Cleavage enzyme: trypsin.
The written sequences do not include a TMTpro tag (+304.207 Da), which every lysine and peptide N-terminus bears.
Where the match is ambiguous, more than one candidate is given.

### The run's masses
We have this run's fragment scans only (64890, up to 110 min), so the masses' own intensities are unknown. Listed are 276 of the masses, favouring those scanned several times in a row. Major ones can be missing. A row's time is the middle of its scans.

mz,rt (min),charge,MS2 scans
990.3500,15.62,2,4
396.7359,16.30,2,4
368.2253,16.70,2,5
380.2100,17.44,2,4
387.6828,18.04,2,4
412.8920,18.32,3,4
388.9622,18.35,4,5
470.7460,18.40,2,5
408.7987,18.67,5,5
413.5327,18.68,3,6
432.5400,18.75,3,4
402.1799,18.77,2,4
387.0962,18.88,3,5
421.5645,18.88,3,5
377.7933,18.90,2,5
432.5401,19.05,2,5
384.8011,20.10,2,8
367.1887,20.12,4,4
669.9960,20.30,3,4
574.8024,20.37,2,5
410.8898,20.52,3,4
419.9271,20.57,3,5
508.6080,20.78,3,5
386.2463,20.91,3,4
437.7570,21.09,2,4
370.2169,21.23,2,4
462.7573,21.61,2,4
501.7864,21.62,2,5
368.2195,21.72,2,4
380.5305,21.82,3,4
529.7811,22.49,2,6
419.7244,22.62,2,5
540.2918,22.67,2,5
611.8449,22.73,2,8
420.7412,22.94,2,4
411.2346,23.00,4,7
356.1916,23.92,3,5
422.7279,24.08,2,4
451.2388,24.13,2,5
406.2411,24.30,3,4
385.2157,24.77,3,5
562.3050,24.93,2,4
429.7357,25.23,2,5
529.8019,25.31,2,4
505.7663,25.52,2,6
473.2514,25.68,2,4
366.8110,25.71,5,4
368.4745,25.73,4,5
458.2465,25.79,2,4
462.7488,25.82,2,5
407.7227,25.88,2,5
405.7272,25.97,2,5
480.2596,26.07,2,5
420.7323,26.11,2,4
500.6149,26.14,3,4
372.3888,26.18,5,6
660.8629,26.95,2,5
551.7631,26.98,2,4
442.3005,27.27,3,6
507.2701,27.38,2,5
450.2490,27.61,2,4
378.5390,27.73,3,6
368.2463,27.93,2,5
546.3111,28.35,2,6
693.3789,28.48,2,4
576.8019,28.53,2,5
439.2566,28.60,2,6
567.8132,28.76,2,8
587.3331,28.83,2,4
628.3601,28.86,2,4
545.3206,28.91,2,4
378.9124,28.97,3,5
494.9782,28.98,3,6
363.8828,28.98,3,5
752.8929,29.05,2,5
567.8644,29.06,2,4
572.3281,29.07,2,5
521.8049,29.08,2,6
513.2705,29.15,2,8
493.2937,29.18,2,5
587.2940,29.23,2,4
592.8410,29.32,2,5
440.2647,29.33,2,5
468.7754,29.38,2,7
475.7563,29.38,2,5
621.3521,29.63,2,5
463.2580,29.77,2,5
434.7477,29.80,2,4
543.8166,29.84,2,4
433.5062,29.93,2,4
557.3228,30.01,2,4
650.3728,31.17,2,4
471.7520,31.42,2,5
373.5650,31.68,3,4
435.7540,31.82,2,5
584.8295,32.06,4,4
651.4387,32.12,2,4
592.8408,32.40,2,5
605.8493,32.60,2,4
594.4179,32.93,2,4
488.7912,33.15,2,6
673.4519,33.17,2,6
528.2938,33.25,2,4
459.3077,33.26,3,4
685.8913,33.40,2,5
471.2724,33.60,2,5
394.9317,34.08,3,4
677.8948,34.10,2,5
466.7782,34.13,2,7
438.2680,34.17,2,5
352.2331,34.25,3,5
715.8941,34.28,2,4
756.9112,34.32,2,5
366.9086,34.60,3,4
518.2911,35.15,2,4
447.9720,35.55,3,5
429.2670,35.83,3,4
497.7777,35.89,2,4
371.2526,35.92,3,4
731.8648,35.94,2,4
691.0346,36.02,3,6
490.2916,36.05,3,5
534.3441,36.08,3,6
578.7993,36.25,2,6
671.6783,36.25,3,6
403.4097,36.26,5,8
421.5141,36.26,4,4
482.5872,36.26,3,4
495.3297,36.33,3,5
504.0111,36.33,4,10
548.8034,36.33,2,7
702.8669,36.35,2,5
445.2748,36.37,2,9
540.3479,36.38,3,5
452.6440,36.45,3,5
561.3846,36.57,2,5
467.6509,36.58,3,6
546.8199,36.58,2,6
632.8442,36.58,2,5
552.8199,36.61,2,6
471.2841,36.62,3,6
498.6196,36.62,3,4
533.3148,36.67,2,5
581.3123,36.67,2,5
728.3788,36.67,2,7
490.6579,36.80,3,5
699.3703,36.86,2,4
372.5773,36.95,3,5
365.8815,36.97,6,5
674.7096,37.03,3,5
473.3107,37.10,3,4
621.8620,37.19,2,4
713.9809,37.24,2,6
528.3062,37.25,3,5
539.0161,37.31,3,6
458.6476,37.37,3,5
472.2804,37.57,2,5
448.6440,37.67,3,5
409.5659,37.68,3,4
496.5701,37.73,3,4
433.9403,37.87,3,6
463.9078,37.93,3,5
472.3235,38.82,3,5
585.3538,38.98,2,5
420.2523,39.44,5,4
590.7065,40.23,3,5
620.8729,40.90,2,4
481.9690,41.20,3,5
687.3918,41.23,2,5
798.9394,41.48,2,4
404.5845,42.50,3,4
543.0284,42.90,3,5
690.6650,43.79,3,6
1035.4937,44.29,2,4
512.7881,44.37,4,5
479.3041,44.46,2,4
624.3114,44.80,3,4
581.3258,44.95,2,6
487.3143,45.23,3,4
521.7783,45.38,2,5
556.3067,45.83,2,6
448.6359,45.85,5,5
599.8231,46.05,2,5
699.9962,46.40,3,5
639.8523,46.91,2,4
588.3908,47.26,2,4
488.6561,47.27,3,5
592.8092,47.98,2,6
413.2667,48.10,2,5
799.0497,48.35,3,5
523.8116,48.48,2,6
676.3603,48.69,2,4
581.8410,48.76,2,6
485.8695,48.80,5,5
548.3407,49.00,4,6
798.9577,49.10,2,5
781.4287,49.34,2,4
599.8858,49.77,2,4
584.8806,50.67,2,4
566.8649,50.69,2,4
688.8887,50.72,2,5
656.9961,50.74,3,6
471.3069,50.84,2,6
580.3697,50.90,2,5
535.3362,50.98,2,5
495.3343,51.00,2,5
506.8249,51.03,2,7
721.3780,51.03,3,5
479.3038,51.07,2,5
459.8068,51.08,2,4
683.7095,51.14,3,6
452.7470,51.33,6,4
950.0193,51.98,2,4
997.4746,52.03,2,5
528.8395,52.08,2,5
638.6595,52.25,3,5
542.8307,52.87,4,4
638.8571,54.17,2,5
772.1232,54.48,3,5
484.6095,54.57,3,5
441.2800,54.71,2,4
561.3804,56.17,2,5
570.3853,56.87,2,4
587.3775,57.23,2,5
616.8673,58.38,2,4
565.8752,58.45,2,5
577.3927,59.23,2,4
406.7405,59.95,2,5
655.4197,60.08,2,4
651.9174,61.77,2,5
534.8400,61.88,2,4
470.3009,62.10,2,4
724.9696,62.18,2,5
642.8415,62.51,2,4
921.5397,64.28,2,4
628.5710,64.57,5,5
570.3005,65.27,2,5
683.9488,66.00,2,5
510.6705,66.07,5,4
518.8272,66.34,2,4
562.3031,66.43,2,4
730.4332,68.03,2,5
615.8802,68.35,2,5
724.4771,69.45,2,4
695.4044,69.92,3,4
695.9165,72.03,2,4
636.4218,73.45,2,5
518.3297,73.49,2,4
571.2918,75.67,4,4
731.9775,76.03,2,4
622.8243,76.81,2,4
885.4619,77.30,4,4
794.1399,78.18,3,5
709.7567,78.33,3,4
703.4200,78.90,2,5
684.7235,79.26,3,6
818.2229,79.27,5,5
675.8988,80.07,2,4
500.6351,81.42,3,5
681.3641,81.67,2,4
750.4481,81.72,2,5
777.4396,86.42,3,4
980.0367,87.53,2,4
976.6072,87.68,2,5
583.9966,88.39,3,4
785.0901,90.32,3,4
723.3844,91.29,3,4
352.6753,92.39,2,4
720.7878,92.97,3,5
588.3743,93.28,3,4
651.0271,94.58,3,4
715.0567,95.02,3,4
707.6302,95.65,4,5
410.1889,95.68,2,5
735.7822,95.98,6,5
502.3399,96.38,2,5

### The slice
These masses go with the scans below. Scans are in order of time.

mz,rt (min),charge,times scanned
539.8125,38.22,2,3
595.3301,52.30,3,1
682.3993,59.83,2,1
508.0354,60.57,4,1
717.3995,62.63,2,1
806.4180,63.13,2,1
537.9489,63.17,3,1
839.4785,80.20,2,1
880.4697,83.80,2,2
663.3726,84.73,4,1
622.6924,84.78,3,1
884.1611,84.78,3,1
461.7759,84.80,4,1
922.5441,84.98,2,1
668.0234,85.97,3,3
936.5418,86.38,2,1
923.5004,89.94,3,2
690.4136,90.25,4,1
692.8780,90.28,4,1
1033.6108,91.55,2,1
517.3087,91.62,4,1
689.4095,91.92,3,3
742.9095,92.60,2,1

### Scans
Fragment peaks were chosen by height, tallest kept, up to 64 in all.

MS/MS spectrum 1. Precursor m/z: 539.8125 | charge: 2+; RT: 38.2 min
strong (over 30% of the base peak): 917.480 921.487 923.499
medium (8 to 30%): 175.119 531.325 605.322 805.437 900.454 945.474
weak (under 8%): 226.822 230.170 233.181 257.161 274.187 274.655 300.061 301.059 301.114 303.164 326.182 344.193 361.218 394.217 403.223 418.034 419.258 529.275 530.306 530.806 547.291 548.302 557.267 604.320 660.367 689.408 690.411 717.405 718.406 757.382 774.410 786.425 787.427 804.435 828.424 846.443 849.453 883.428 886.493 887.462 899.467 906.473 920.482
Assignments: 175.119 -> y(1), 257.161 -> y(2)-NH3, 274.187 -> y(2), 344.193 -> y(3)-NH3, 361.218 -> y(3), 419.258 -> b(1), 530.806 -> parent-H2O^2, 531.325 -> y(5), 548.302 -> b(2), 605.322 -> b(3), 660.367 -> y(6), 690.411 -> a(4), 718.406 -> b(4), 787.427 -> b(5)-H2O, 805.437 -> b(5), 886.493 -> b(6)-H2O
Call: NEGISVR
P(correct): 99%

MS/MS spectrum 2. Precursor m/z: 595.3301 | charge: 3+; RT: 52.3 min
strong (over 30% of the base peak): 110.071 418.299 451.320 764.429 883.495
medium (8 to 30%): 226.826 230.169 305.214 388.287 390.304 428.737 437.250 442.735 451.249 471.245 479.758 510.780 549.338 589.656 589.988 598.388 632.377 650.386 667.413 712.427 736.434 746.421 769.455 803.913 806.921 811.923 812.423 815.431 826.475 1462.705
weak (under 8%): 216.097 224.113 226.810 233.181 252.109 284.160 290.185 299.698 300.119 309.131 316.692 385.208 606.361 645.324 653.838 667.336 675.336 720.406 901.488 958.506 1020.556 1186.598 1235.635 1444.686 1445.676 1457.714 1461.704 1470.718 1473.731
Assignments: 110.071 -> immonium H, 216.097 -> internal TN, 224.113 -> internal NH-CO, 252.109 -> internal NH, 299.698 -> y(2)^2, 305.214 -> cleaved tag, 309.131 -> internal NHG, 390.304 -> a(1), 418.299 -> b(1), 442.735 -> b(5)-NH3^2, 451.249 -> b(5)^2, 451.320 -> y(1), 471.245 -> b(6)-NH3^2, 479.758 -> b(6)^2, 510.780 -> y(7)^2, 549.338 -> b(2), 589.656 -> parent-NH3^3, 589.988 -> parent-NH3^3 M+1, 598.388 -> y(2), 632.377 -> b(3)-H2O, 650.386 -> b(3), 667.336 -> b(10)^2, 675.336 -> y(10)-NH3^2, 712.427 -> y(3), 736.434 -> a(4), 746.421 -> b(4)-H2O, 764.429 -> b(4), 769.455 -> y(4), 826.475 -> y(5), 883.495 -> y(6), 901.488 -> b(5), 958.506 -> b(6), 1020.556 -> y(7), 1186.598 -> b(9), 1235.635 -> y(9)
Call: LMTNHGGGNFK
P(correct): 99%

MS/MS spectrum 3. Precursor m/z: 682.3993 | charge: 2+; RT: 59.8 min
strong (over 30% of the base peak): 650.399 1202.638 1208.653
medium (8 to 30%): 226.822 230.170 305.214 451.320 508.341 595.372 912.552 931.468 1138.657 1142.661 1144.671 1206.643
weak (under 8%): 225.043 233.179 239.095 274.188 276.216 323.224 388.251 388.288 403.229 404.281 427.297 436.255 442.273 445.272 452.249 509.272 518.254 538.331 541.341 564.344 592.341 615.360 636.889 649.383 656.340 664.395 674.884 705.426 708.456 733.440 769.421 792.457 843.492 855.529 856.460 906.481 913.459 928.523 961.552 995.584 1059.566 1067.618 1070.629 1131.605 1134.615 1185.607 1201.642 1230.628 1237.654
Assignments: 305.214 -> cleaved tag, 445.272 -> b(2)-CH4SO, 451.320 -> y(1), 452.249 -> b(1), 508.341 -> y(2), 509.272 -> b(2), 592.341 -> b(3)-CH4SO, 595.372 -> y(3), 650.399 -> parent-CH4SO^2, 656.340 -> b(3), 705.426 -> b(4)-CH4SO, 708.456 -> y(4), 769.421 -> b(4), 792.457 -> b(5)-CH4SO, 855.529 -> y(5), 856.460 -> b(5), 912.552 -> y(6)
Call: M(+15.99)GFLSGK
P(correct): 90%

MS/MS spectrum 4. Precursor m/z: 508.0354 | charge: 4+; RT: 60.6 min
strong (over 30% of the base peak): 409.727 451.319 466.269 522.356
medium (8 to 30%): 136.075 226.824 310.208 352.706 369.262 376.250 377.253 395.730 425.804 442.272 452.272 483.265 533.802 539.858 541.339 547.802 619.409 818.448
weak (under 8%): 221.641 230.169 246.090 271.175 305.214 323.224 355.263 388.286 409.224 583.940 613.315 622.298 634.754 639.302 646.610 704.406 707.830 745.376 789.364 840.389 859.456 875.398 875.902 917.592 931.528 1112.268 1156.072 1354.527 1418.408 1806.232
Assignments: 136.075 -> immonium Y, 221.641 -> b(1)^2, 246.090 -> internal MN, 271.175 -> b(2)^2, 305.214 -> cleaved tag, 310.208 -> y(3)^2, 352.706 -> b(3)^2, 409.727 -> b(4)^2, 442.272 -> b(1), 451.319 -> y(1), 466.269 -> b(5)^2, 522.356 -> y(2), 541.339 -> b(2), 547.802 -> b(6)^2, 613.315 -> b(7)^2, 619.409 -> y(3), 704.406 -> b(3), 745.376 -> b(10)-H2O^2, 818.448 -> b(4), 931.528 -> b(5)
Call: HVYNLYMNAPAK
P(correct): 99%

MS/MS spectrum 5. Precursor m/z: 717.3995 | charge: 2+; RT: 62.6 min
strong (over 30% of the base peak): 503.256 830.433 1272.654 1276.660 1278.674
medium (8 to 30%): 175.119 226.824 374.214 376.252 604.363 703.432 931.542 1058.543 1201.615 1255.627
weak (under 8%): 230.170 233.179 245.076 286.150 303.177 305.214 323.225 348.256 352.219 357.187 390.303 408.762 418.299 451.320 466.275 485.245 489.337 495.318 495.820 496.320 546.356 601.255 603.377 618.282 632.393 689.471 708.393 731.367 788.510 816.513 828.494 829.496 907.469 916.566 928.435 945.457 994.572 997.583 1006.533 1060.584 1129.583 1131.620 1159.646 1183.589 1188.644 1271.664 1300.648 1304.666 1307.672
Assignments: 175.119 -> y(1), 245.076 -> internal DE, 286.150 -> y(3)-NH3, 303.177 -> y(3), 305.214 -> cleaved tag, 348.256 -> a(1), 357.187 -> y(4)-NH3, 374.214 -> y(4), 376.252 -> b(1), 485.245 -> y(5)-H2O, 489.337 -> b(2), 503.256 -> y(5), 601.255 -> y(6)-NH3, 604.363 -> b(3), 618.282 -> y(6), 703.432 -> b(4), 708.393 -> parent-H2O^2, 731.367 -> y(7), 816.513 -> b(5), 830.433 -> y(8), 928.435 -> y(9)-NH3, 931.542 -> b(6), 945.457 -> y(9), 1058.543 -> y(10), 1060.584 -> b(7), 1131.620 -> b(8), 1188.644 -> b(9)
Call: AIDVIDEAGAR
P(correct): 99%

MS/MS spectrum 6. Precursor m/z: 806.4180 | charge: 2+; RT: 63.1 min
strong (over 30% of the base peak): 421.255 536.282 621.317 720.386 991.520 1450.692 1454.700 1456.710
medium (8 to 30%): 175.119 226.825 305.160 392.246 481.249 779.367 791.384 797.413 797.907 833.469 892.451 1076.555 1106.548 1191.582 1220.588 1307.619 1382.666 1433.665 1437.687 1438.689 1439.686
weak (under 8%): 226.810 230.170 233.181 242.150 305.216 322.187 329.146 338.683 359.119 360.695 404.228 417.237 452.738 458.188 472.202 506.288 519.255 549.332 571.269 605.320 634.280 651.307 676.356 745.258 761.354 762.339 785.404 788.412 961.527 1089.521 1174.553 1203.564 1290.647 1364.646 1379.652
Assignments: 175.119 -> y(1), 242.150 -> internal IQ, 305.160 -> y(2)-NH3, 305.216 -> cleaved tag, 322.187 -> y(2), 329.146 -> internal NDV, 359.119 -> internal QDD, 392.246 -> b(1), 404.228 -> y(3)-NH3, 421.255 -> y(3), 458.188 -> internal QDDV, 472.202 -> internal IQDD, 506.288 -> b(2), 519.255 -> y(4)-NH3, 536.282 -> y(4), 621.317 -> b(3), 634.280 -> y(5)-NH3, 651.307 -> y(5), 720.386 -> b(4), 761.354 -> y(6)-H2O, 762.339 -> y(6)-NH3, 779.367 -> y(6), 797.413 -> parent-H2O^2, 797.907 -> parent-NH3^2, 833.469 -> b(5), 892.451 -> y(7), 961.527 -> b(6), 991.520 -> y(8), 1076.555 -> b(7), 1089.521 -> y(9)-NH3, 1106.548 -> y(9), 1174.553 -> b(8)-NH3, 1191.582 -> b(8), 1203.564 -> y(10)-NH3, 1220.588 -> y(10), 1290.647 -> b(9)
Call: SNDVIQDDVFR
P(correct): 99%

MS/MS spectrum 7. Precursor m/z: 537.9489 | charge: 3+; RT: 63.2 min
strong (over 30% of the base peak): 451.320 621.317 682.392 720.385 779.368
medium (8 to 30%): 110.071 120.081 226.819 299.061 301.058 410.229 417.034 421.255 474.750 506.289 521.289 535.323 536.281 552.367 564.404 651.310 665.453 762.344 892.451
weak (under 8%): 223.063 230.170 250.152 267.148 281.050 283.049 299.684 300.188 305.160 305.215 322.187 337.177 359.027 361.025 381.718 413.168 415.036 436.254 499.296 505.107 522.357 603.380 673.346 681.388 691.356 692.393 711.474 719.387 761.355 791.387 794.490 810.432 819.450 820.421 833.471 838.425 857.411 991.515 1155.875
Same neutral mass as scan 6, at another charge and at about the same time. Shared peaks include scan 6's b(5), y(2), y(3), y(4), y(5), y(6), y(7) and y(8).
Assignments: 120.081 -> immonium F, 305.160 -> y(2)-NH3, 305.215 -> cleaved tag, 322.187 -> y(2), 421.255 -> y(3), 506.289 -> b(2), 536.281 -> y(4), 621.317 -> b(3), 651.310 -> y(5), 692.393 -> a(4), 720.385 -> b(4), 761.355 -> y(6)-H2O, 762.344 -> y(6)-NH3, 779.368 -> y(6), 833.471 -> b(5), 892.451 -> y(7), 991.515 -> y(8)
Call: SNDVIQDDVFR
P(correct): 99%
Probable co-eluting peptide: MVFHEITK (3+), giving 451.320 -> y(1), 535.323 -> b(2), 552.367 -> y(2), 665.453 -> y(3), 682.392 -> b(3), 794.490 -> y(4), 819.450 -> b(4)

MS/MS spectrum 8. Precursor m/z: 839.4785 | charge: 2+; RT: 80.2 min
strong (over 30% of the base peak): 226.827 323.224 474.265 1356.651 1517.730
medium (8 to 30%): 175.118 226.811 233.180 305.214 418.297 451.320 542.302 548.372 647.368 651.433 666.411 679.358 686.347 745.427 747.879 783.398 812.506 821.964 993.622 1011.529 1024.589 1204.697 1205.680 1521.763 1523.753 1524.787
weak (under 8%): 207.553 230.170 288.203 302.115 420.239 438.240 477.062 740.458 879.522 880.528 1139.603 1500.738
Assignments: 175.118 -> y(1), 305.214 -> cleaved tag, 418.297 -> b(1), 474.265 -> y(4), 666.411 -> b(3), 686.347 -> y(6), 879.522 -> b(5), 1204.697 -> b(8)
Call: ITFNVIPDPTTR
P(correct): 80%

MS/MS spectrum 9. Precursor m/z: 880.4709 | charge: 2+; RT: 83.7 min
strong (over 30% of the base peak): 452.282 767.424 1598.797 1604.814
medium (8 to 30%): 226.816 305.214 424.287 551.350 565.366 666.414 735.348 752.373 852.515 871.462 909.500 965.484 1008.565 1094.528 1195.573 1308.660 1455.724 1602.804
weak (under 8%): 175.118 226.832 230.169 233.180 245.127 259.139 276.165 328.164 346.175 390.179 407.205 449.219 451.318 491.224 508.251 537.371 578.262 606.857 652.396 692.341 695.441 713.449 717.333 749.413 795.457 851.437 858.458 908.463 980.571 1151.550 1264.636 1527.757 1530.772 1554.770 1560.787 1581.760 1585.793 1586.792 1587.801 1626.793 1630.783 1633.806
Assignments: 175.118 -> y(1), 245.127 -> internal PF, 259.139 -> y(2)-NH3, 276.165 -> y(2), 305.214 -> cleaved tag, 328.164 -> internal PFT-H2O, 346.175 -> internal PFT, 390.179 -> y(3)-NH3, 407.205 -> y(3), 424.287 -> a(1), 452.282 -> b(1), 491.224 -> y(4)-NH3, 508.251 -> y(4), 537.371 -> a(2), 565.366 -> b(2), 578.262 -> internal PFTMT, 666.414 -> b(3), 735.348 -> y(6)-NH3, 752.373 -> y(6), 795.457 -> b(4), 851.437 -> y(7), 871.462 -> parent-H2O^2, 908.463 -> y(8), 909.500 -> b(6), 965.484 -> y(9), 980.571 -> a(7), 1008.565 -> b(7), 1094.528 -> y(10), 1195.573 -> y(11), 1308.660 -> y(12)
Call: FLTEGGVPFTMTR
P(correct): 99%

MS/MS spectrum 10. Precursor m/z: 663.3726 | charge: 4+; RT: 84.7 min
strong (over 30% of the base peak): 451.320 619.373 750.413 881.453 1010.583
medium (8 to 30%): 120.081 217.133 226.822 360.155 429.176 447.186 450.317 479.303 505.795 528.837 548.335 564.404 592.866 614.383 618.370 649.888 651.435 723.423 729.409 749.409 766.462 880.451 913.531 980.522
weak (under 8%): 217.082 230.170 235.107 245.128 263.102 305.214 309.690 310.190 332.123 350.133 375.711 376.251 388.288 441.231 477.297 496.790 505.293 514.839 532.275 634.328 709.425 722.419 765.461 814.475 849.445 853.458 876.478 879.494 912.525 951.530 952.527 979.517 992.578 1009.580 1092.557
Assignments: 120.081 -> immonium F, 305.214 -> cleaved tag, 451.320 -> y(1), 479.303 -> b(3)^2, 528.837 -> b(4)^2, 592.866 -> b(5)^2, 614.383 -> y(2), 649.888 -> b(6)^2, 723.423 -> b(7)^2, 729.409 -> y(3), 814.475 -> b(9)-H2O^2, 876.478 -> y(4), 879.494 -> b(10)-NH3^2, 952.527 -> b(11)-H2O^2, 1092.557 -> y(6)
Call: KGYVQNFISEFDYK
P(correct): 99%

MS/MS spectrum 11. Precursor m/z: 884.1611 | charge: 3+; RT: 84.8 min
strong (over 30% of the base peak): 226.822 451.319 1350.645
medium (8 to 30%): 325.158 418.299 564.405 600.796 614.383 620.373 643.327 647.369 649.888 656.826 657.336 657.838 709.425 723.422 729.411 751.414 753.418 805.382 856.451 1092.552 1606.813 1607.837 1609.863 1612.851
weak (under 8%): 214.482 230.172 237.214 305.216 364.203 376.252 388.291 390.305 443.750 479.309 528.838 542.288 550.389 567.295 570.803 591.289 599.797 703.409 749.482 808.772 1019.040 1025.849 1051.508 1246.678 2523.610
Same neutral mass as scan 10, in a different charge state and at about the same time. Shared peaks include that scan's b(3)^2, b(4)^2, b(6)^2, b(7)^2, y(1), y(2), y(3) and y(6).
Assignments: 305.216 -> cleaved tag, 451.319 -> y(1), 479.309 -> b(3)^2, 528.838 -> b(4)^2, 614.383 -> y(2), 649.888 -> b(6)^2, 723.422 -> b(7)^2, 729.411 -> y(3), 1019.040 -> b(12)^2, 1092.552 -> y(6)
Call: KGYVQNFISEFDYK
P(correct): 99%

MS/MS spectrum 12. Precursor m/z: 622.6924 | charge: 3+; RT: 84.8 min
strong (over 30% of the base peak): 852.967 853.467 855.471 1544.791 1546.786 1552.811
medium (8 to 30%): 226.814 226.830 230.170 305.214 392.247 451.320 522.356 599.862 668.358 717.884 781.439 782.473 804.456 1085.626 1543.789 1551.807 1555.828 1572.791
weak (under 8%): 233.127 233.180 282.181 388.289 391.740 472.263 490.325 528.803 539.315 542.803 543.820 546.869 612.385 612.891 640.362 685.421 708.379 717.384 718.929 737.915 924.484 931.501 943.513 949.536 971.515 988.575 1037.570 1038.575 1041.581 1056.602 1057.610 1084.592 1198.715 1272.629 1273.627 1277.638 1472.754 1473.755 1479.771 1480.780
Assignments: nothing assigned
Call: unidentified

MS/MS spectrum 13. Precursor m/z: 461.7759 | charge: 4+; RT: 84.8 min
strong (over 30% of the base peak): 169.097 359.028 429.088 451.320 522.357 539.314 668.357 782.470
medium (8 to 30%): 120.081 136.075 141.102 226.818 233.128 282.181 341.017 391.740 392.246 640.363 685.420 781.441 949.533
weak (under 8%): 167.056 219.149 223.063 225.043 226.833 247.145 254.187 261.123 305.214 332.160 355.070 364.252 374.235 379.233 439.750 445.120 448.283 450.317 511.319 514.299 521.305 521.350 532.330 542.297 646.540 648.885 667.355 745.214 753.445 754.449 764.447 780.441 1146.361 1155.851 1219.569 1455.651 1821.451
Assignments: 120.081 -> immonium F, 136.075 -> immonium Y, 141.102 -> internal PA-CO, 169.097 -> internal PA, 233.128 -> internal PY-CO, 261.123 -> internal PY, 282.181 -> internal LPA, 305.214 -> cleaved tag, 332.160 -> internal PYA, 364.252 -> a(1), 379.233 -> internal PALP, 391.740 -> y(4)^2, 392.246 -> b(1), 448.283 -> y(5)^2, 451.320 -> y(1), 511.319 -> a(2), 521.305 -> b(2)-H2O, 522.357 -> y(2), 532.330 -> y(7)^2, 539.314 -> b(2), 542.297 -> internal PALPY, 640.363 -> a(3), 668.357 -> b(3), 685.420 -> y(3), 753.445 -> a(4), 781.441 -> b(4), 782.470 -> y(4), 949.533 -> b(6)
Call: SFELPALPYAK
P(correct): 99%

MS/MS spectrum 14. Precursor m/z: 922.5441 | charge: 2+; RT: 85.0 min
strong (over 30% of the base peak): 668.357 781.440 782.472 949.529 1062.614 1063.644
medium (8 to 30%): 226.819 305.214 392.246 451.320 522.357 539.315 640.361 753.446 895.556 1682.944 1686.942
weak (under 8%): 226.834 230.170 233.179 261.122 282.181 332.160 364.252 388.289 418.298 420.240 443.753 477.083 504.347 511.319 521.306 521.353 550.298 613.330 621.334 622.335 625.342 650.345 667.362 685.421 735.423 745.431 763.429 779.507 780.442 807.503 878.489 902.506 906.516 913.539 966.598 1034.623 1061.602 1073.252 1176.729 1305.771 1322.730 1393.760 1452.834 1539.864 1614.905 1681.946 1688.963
The same neutral mass as scan 13, at another charge and at about the same time. Shared peaks include scan 13's b(2), b(3), b(4), b(6), y(1), y(2), y(3) and y(4).
Assignments: 261.122 -> internal PY, 282.181 -> internal LPA, 305.214 -> cleaved tag, 332.160 -> internal PYA, 364.252 -> a(1), 392.246 -> b(1), 451.320 -> y(1), 504.347 -> y(2)-H2O, 511.319 -> a(2), 521.306 -> b(2)-H2O, 522.357 -> y(2), 539.315 -> b(2), 613.330 -> internal PALPYA, 640.361 -> a(3), 650.345 -> b(3)-H2O, 668.357 -> b(3), 685.421 -> y(3), 753.446 -> a(4), 763.429 -> b(4)-H2O, 781.440 -> b(4), 782.472 -> y(4), 878.489 -> b(5), 895.556 -> y(5), 913.539 -> parent-H2O^2, 949.529 -> b(6), 966.598 -> y(6), 1034.623 -> a(7), 1062.614 -> b(7), 1063.644 -> y(7), 1176.729 -> y(8), 1305.771 -> y(9), 1322.730 -> b(9), 1393.760 -> b(10), 1452.834 -> y(10)
Call: SFELPALPYAK
P(correct): 99%

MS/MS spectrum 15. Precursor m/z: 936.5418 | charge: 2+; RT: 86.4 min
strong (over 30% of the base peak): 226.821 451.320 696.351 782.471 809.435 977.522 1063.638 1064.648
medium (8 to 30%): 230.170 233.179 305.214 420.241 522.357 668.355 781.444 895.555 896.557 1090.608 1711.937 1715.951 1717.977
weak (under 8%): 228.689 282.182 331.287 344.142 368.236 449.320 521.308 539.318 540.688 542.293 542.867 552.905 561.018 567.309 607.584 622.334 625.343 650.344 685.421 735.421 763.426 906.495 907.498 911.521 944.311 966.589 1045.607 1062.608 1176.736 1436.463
Compared with scan 13, the neutral mass is about 27.99 Da heavier. The peaks in common include scan 13's y(1), y(2), y(3) and y(4). Moved by the same mass: scan 13's b(1) to 420.241, b(2) to 567.309, b(3) to 696.351, b(4) to 809.435, b(6) to 977.522.
Assignments: 282.182 -> internal LPA, 305.214 -> cleaved tag, 420.241 -> b(1), 451.320 -> y(1), 522.357 -> y(2), 539.318 -> a(2), 542.293 -> internal PALPY, 567.309 -> b(2), 668.355 -> a(3), 685.421 -> y(3), 696.351 -> b(3), 781.444 -> a(4), 782.471 -> y(4), 809.435 -> b(4), 895.555 -> y(5), 906.495 -> b(5), 966.589 -> y(6), 977.522 -> b(6), 1062.608 -> a(7), 1063.638 -> y(7), 1064.648 -> y(7) M+1, 1090.608 -> b(7), 1176.736 -> y(8)
Call: S(+27.99)FELPALPYAK
P(correct): 90%

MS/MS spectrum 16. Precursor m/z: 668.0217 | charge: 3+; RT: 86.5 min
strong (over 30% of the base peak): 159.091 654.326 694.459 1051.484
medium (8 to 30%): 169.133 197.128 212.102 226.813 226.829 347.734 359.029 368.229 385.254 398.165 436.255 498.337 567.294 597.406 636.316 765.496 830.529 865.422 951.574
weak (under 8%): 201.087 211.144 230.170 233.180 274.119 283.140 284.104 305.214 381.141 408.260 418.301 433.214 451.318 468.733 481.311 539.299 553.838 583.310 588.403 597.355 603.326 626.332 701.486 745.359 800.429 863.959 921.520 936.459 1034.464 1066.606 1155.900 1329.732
Assignments: 159.091 -> immonium W, 169.133 -> internal PV-CO, 197.128 -> internal PV, 211.144 -> internal LP, 212.102 -> internal PN, 283.140 -> internal PNA, 305.214 -> cleaved tag, 347.734 -> y(6)^2, 368.229 -> y(3)-NH3, 385.254 -> y(3), 398.165 -> internal PNAD, 408.260 -> a(1), 436.255 -> b(1), 481.311 -> y(4)-NH3, 498.337 -> y(4), 539.299 -> a(2), 567.294 -> b(2), 597.406 -> y(5), 626.332 -> a(3), 636.316 -> b(3)-H2O, 654.326 -> b(3), 694.459 -> y(6), 765.496 -> y(7), 865.422 -> b(5), 936.459 -> b(6), 951.574 -> y(8), 1034.464 -> b(7)-NH3, 1051.484 -> b(7), 1066.606 -> y(9)
Call: MMSPNADWAPVLPIR
P(correct): 99%

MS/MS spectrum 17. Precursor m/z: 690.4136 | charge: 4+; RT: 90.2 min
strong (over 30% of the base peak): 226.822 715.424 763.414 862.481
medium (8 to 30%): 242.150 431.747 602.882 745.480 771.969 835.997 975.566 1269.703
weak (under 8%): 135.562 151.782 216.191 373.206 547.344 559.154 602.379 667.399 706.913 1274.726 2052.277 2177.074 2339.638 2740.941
Assignments: 242.150 -> internal LQ, 547.344 -> b(2), 602.379 -> y(8)^2, 602.882 -> y(8)^2 M+1, 706.913 -> y(10)-NH3^2, 715.424 -> y(10)^2, 763.414 -> b(4), 771.969 -> y(11)^2, 835.997 -> y(12)^2, 862.481 -> b(5), 975.566 -> b(6)
Call: EISEVLLQLPELQNIAGKR
P(correct): 90%

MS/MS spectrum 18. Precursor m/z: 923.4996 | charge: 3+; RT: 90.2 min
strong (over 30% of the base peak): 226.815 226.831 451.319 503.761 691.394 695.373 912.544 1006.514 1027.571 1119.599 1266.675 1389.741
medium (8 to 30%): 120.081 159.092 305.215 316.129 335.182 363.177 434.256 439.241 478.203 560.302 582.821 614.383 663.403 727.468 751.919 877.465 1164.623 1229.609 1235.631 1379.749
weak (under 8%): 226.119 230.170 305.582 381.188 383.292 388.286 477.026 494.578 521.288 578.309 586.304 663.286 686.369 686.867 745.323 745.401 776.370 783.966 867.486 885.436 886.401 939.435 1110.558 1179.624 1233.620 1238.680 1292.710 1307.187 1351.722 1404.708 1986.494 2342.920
Assignments: 120.081 -> immonium F, 159.092 -> immonium W, 226.119 -> internal PGA, 305.215 -> cleaved tag, 316.129 -> internal WE, 363.177 -> internal PGAH, 434.256 -> b(1), 451.319 -> y(1), 478.203 -> internal PGAHN(+0.98), 521.288 -> b(2), 560.302 -> b(3)-H2O, 578.309 -> b(3), 582.821 -> y(7)^2, 614.383 -> y(2), 663.403 -> a(4), 686.867 -> y(10)-NH3^2, 691.394 -> b(4), 695.373 -> y(10)^2, 727.468 -> y(3), 751.919 -> y(11)^2, 877.465 -> b(5), 912.544 -> y(5), 1006.514 -> b(6), 1027.571 -> y(6), 1119.599 -> b(7), 1164.623 -> y(7), 1238.680 -> a(8), 1266.675 -> b(8), 1379.749 -> b(9), 1389.741 -> y(10)
Call: ESGIWELFIPGAHN(+0.98)GQLYK
P(correct): 99%

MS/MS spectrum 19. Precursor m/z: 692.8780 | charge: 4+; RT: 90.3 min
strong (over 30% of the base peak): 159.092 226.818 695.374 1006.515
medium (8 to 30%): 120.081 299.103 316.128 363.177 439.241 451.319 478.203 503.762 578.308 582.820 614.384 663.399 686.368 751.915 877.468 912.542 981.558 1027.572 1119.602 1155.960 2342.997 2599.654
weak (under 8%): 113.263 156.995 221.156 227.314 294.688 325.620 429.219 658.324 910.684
Same neutral mass as scan 18, at another charge and at about the same time. Shared peaks include scan 18's b(7), y(1), y(2), y(5), y(6), y(7)^2, y(10)^2 and y(11)^2.
Assignments: 120.081 -> immonium F, 159.092 -> immonium W, 316.128 -> internal WE, 363.177 -> internal PGAH, 451.319 -> y(1), 478.203 -> internal PGAHN(+0.98), 578.308 -> b(3), 582.820 -> y(7)^2, 614.384 -> y(2), 695.374 -> y(10)^2, 751.915 -> y(11)^2, 877.468 -> b(5), 912.542 -> y(5), 1006.515 -> b(6), 1027.572 -> y(6), 1119.602 -> b(7)
Call: ESGIWELFIPGAHN(+0.98)GQLYK
P(correct): 98%

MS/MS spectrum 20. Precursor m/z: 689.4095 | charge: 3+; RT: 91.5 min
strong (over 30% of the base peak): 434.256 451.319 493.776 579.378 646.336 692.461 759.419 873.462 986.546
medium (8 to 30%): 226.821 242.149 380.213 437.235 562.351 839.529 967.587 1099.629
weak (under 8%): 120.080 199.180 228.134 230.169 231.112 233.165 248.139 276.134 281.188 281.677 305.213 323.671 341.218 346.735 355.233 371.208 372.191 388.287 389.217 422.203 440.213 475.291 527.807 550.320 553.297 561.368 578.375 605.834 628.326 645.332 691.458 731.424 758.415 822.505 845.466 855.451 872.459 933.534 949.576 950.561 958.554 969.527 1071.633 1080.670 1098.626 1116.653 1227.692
Assignments: 120.080 -> immonium F, 228.134 -> internal LN, 242.149 -> internal LQ, 248.139 -> internal QF-CO, 276.134 -> internal QF, 281.677 -> y(2)-NH3^2, 305.213 -> cleaved tag, 341.218 -> internal LNL, 346.735 -> y(3)^2, 355.233 -> internal LLQ, 389.217 -> internal LQF, 434.256 -> b(1), 440.213 -> internal PDLN, 451.319 -> y(1), 553.297 -> internal PDLNL, 561.368 -> y(2)-H2O, 562.351 -> y(2)-NH3, 579.378 -> y(2), 628.326 -> b(3)-H2O, 646.336 -> b(3), 692.461 -> y(3), 731.424 -> a(4), 759.419 -> b(4), 822.505 -> y(4)-NH3, 839.529 -> y(4), 845.466 -> a(5), 855.451 -> b(5)-H2O, 873.462 -> b(5), 950.561 -> y(5)-NH3, 958.554 -> a(6), 967.587 -> y(5), 969.527 -> b(6)-NH3, 986.546 -> b(6), 1071.633 -> a(7), 1080.670 -> y(6), 1099.629 -> b(7), 1227.692 -> b(8)
Call: EPDLNLLQFLQK
P(correct): 99%

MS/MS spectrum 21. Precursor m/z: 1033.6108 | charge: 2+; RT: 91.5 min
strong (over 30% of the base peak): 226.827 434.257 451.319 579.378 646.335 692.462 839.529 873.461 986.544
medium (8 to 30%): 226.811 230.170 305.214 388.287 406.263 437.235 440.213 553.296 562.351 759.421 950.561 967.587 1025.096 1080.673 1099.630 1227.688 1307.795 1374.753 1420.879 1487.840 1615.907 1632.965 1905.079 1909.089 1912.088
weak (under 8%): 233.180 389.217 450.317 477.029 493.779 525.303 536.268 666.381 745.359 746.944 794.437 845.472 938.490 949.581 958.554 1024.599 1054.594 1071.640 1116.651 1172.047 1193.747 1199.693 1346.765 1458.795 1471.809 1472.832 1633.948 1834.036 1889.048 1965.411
Same neutral mass as scan 20, at another charge and at about the same time. Shared peaks include that scan's b(7), b(8), y(1), y(2), y(3), y(4), y(5) and y(6).
Assignments: 305.214 -> cleaved tag, 389.217 -> internal LQF, 406.263 -> a(1), 434.257 -> b(1), 440.213 -> internal PDLN, 451.319 -> y(1), 553.296 -> internal PDLNL, 562.351 -> y(2)-NH3, 579.378 -> y(2), 646.335 -> b(3), 666.381 -> internal PDLNLL, 692.462 -> y(3), 759.421 -> b(4), 839.529 -> y(4), 845.472 -> a(5), 873.461 -> b(5), 950.561 -> y(5)-NH3, 958.554 -> a(6), 967.587 -> y(5), 986.544 -> b(6), 1024.599 -> parent-H2O^2, 1025.096 -> parent-NH3^2, 1071.640 -> a(7), 1080.673 -> y(6), 1099.630 -> b(7), 1193.747 -> y(7), 1199.693 -> a(8), 1227.688 -> b(8), 1307.795 -> y(8), 1346.765 -> a(9), 1374.753 -> b(9), 1420.879 -> y(9), 1487.840 -> b(10), 1615.907 -> b(11), 1632.965 -> y(11)
Call: EPDLNLLQFLQK
P(correct): 99%

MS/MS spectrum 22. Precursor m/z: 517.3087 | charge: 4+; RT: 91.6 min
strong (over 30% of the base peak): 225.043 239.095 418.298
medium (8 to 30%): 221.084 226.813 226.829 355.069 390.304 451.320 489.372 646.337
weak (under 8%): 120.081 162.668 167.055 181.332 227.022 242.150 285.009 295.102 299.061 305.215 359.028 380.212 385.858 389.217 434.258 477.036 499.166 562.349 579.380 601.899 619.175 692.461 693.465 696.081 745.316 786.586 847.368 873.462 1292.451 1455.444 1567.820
The same neutral mass as scan 20, in a different charge state and at about the same time. Recurring here: scan 20's b(1), b(3), b(5), y(1), y(2) and y(3).
Assignments: 120.081 -> immonium F, 305.215 -> cleaved tag, 434.258 -> b(1), 451.320 -> y(1), 562.349 -> y(2)-NH3, 579.380 -> y(2), 646.337 -> b(3), 692.461 -> y(3), 873.462 -> b(5)
Call: EPDLNLLQFLQK
P(correct): 90%

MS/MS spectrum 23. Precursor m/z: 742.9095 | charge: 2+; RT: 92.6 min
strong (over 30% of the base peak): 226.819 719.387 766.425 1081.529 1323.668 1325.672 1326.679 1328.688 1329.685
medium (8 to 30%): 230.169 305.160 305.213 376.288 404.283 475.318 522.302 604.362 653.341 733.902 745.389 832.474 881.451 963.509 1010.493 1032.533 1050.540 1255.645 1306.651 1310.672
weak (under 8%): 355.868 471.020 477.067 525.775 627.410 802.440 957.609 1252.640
Assignments: 305.160 -> y(2)-NH3, 305.213 -> cleaved tag, 376.288 -> a(1), 404.283 -> b(1), 475.318 -> b(2), 522.302 -> y(4), 604.362 -> b(3), 653.341 -> y(5), 719.387 -> b(4), 733.902 -> parent-H2O^2, 766.425 -> y(6), 832.474 -> b(5), 881.451 -> y(7), 963.509 -> b(6), 1010.493 -> y(8), 1032.533 -> b(7)-H2O, 1050.540 -> b(7), 1081.529 -> y(9)
Call: VAEDLMSLFR
P(correct): 99%

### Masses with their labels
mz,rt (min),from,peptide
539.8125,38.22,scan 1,NEGISVR
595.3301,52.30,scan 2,LMTNHGGGNFK
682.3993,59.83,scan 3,M(+15.99)GFLSGK
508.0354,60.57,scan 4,HVYNLYMNAPAK
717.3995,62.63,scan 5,AIDVIDEAGAR
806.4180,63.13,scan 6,SNDVIQDDVFR
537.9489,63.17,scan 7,SNDVIQDDVFR
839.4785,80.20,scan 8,ITFNVIPDPTTR (uncertain)
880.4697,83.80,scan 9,FLTEGGVPFTMTR
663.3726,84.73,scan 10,KGYVQNFISEFDYK
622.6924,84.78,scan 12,unassigned
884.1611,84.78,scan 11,KGYVQNFISEFDYK
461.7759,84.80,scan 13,SFELPALPYAK
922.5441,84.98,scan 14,SFELPALPYAK
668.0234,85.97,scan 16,MMSPNADWAPVLPIR
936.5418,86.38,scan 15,S(+27.99)FELPALPYAK
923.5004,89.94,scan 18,ESGIWELFIPGAHN(+0.98)GQLYK
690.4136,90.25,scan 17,EISEVLLQLPELQNIAGKR
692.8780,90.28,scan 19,ESGIWELFIPGAHN(+0.98)GQLYK
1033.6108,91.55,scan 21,EPDLNLLQFLQK
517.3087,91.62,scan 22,EPDLNLLQFLQK
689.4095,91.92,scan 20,EPDLNLLQFLQK
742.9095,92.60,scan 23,VAEDLMSLFR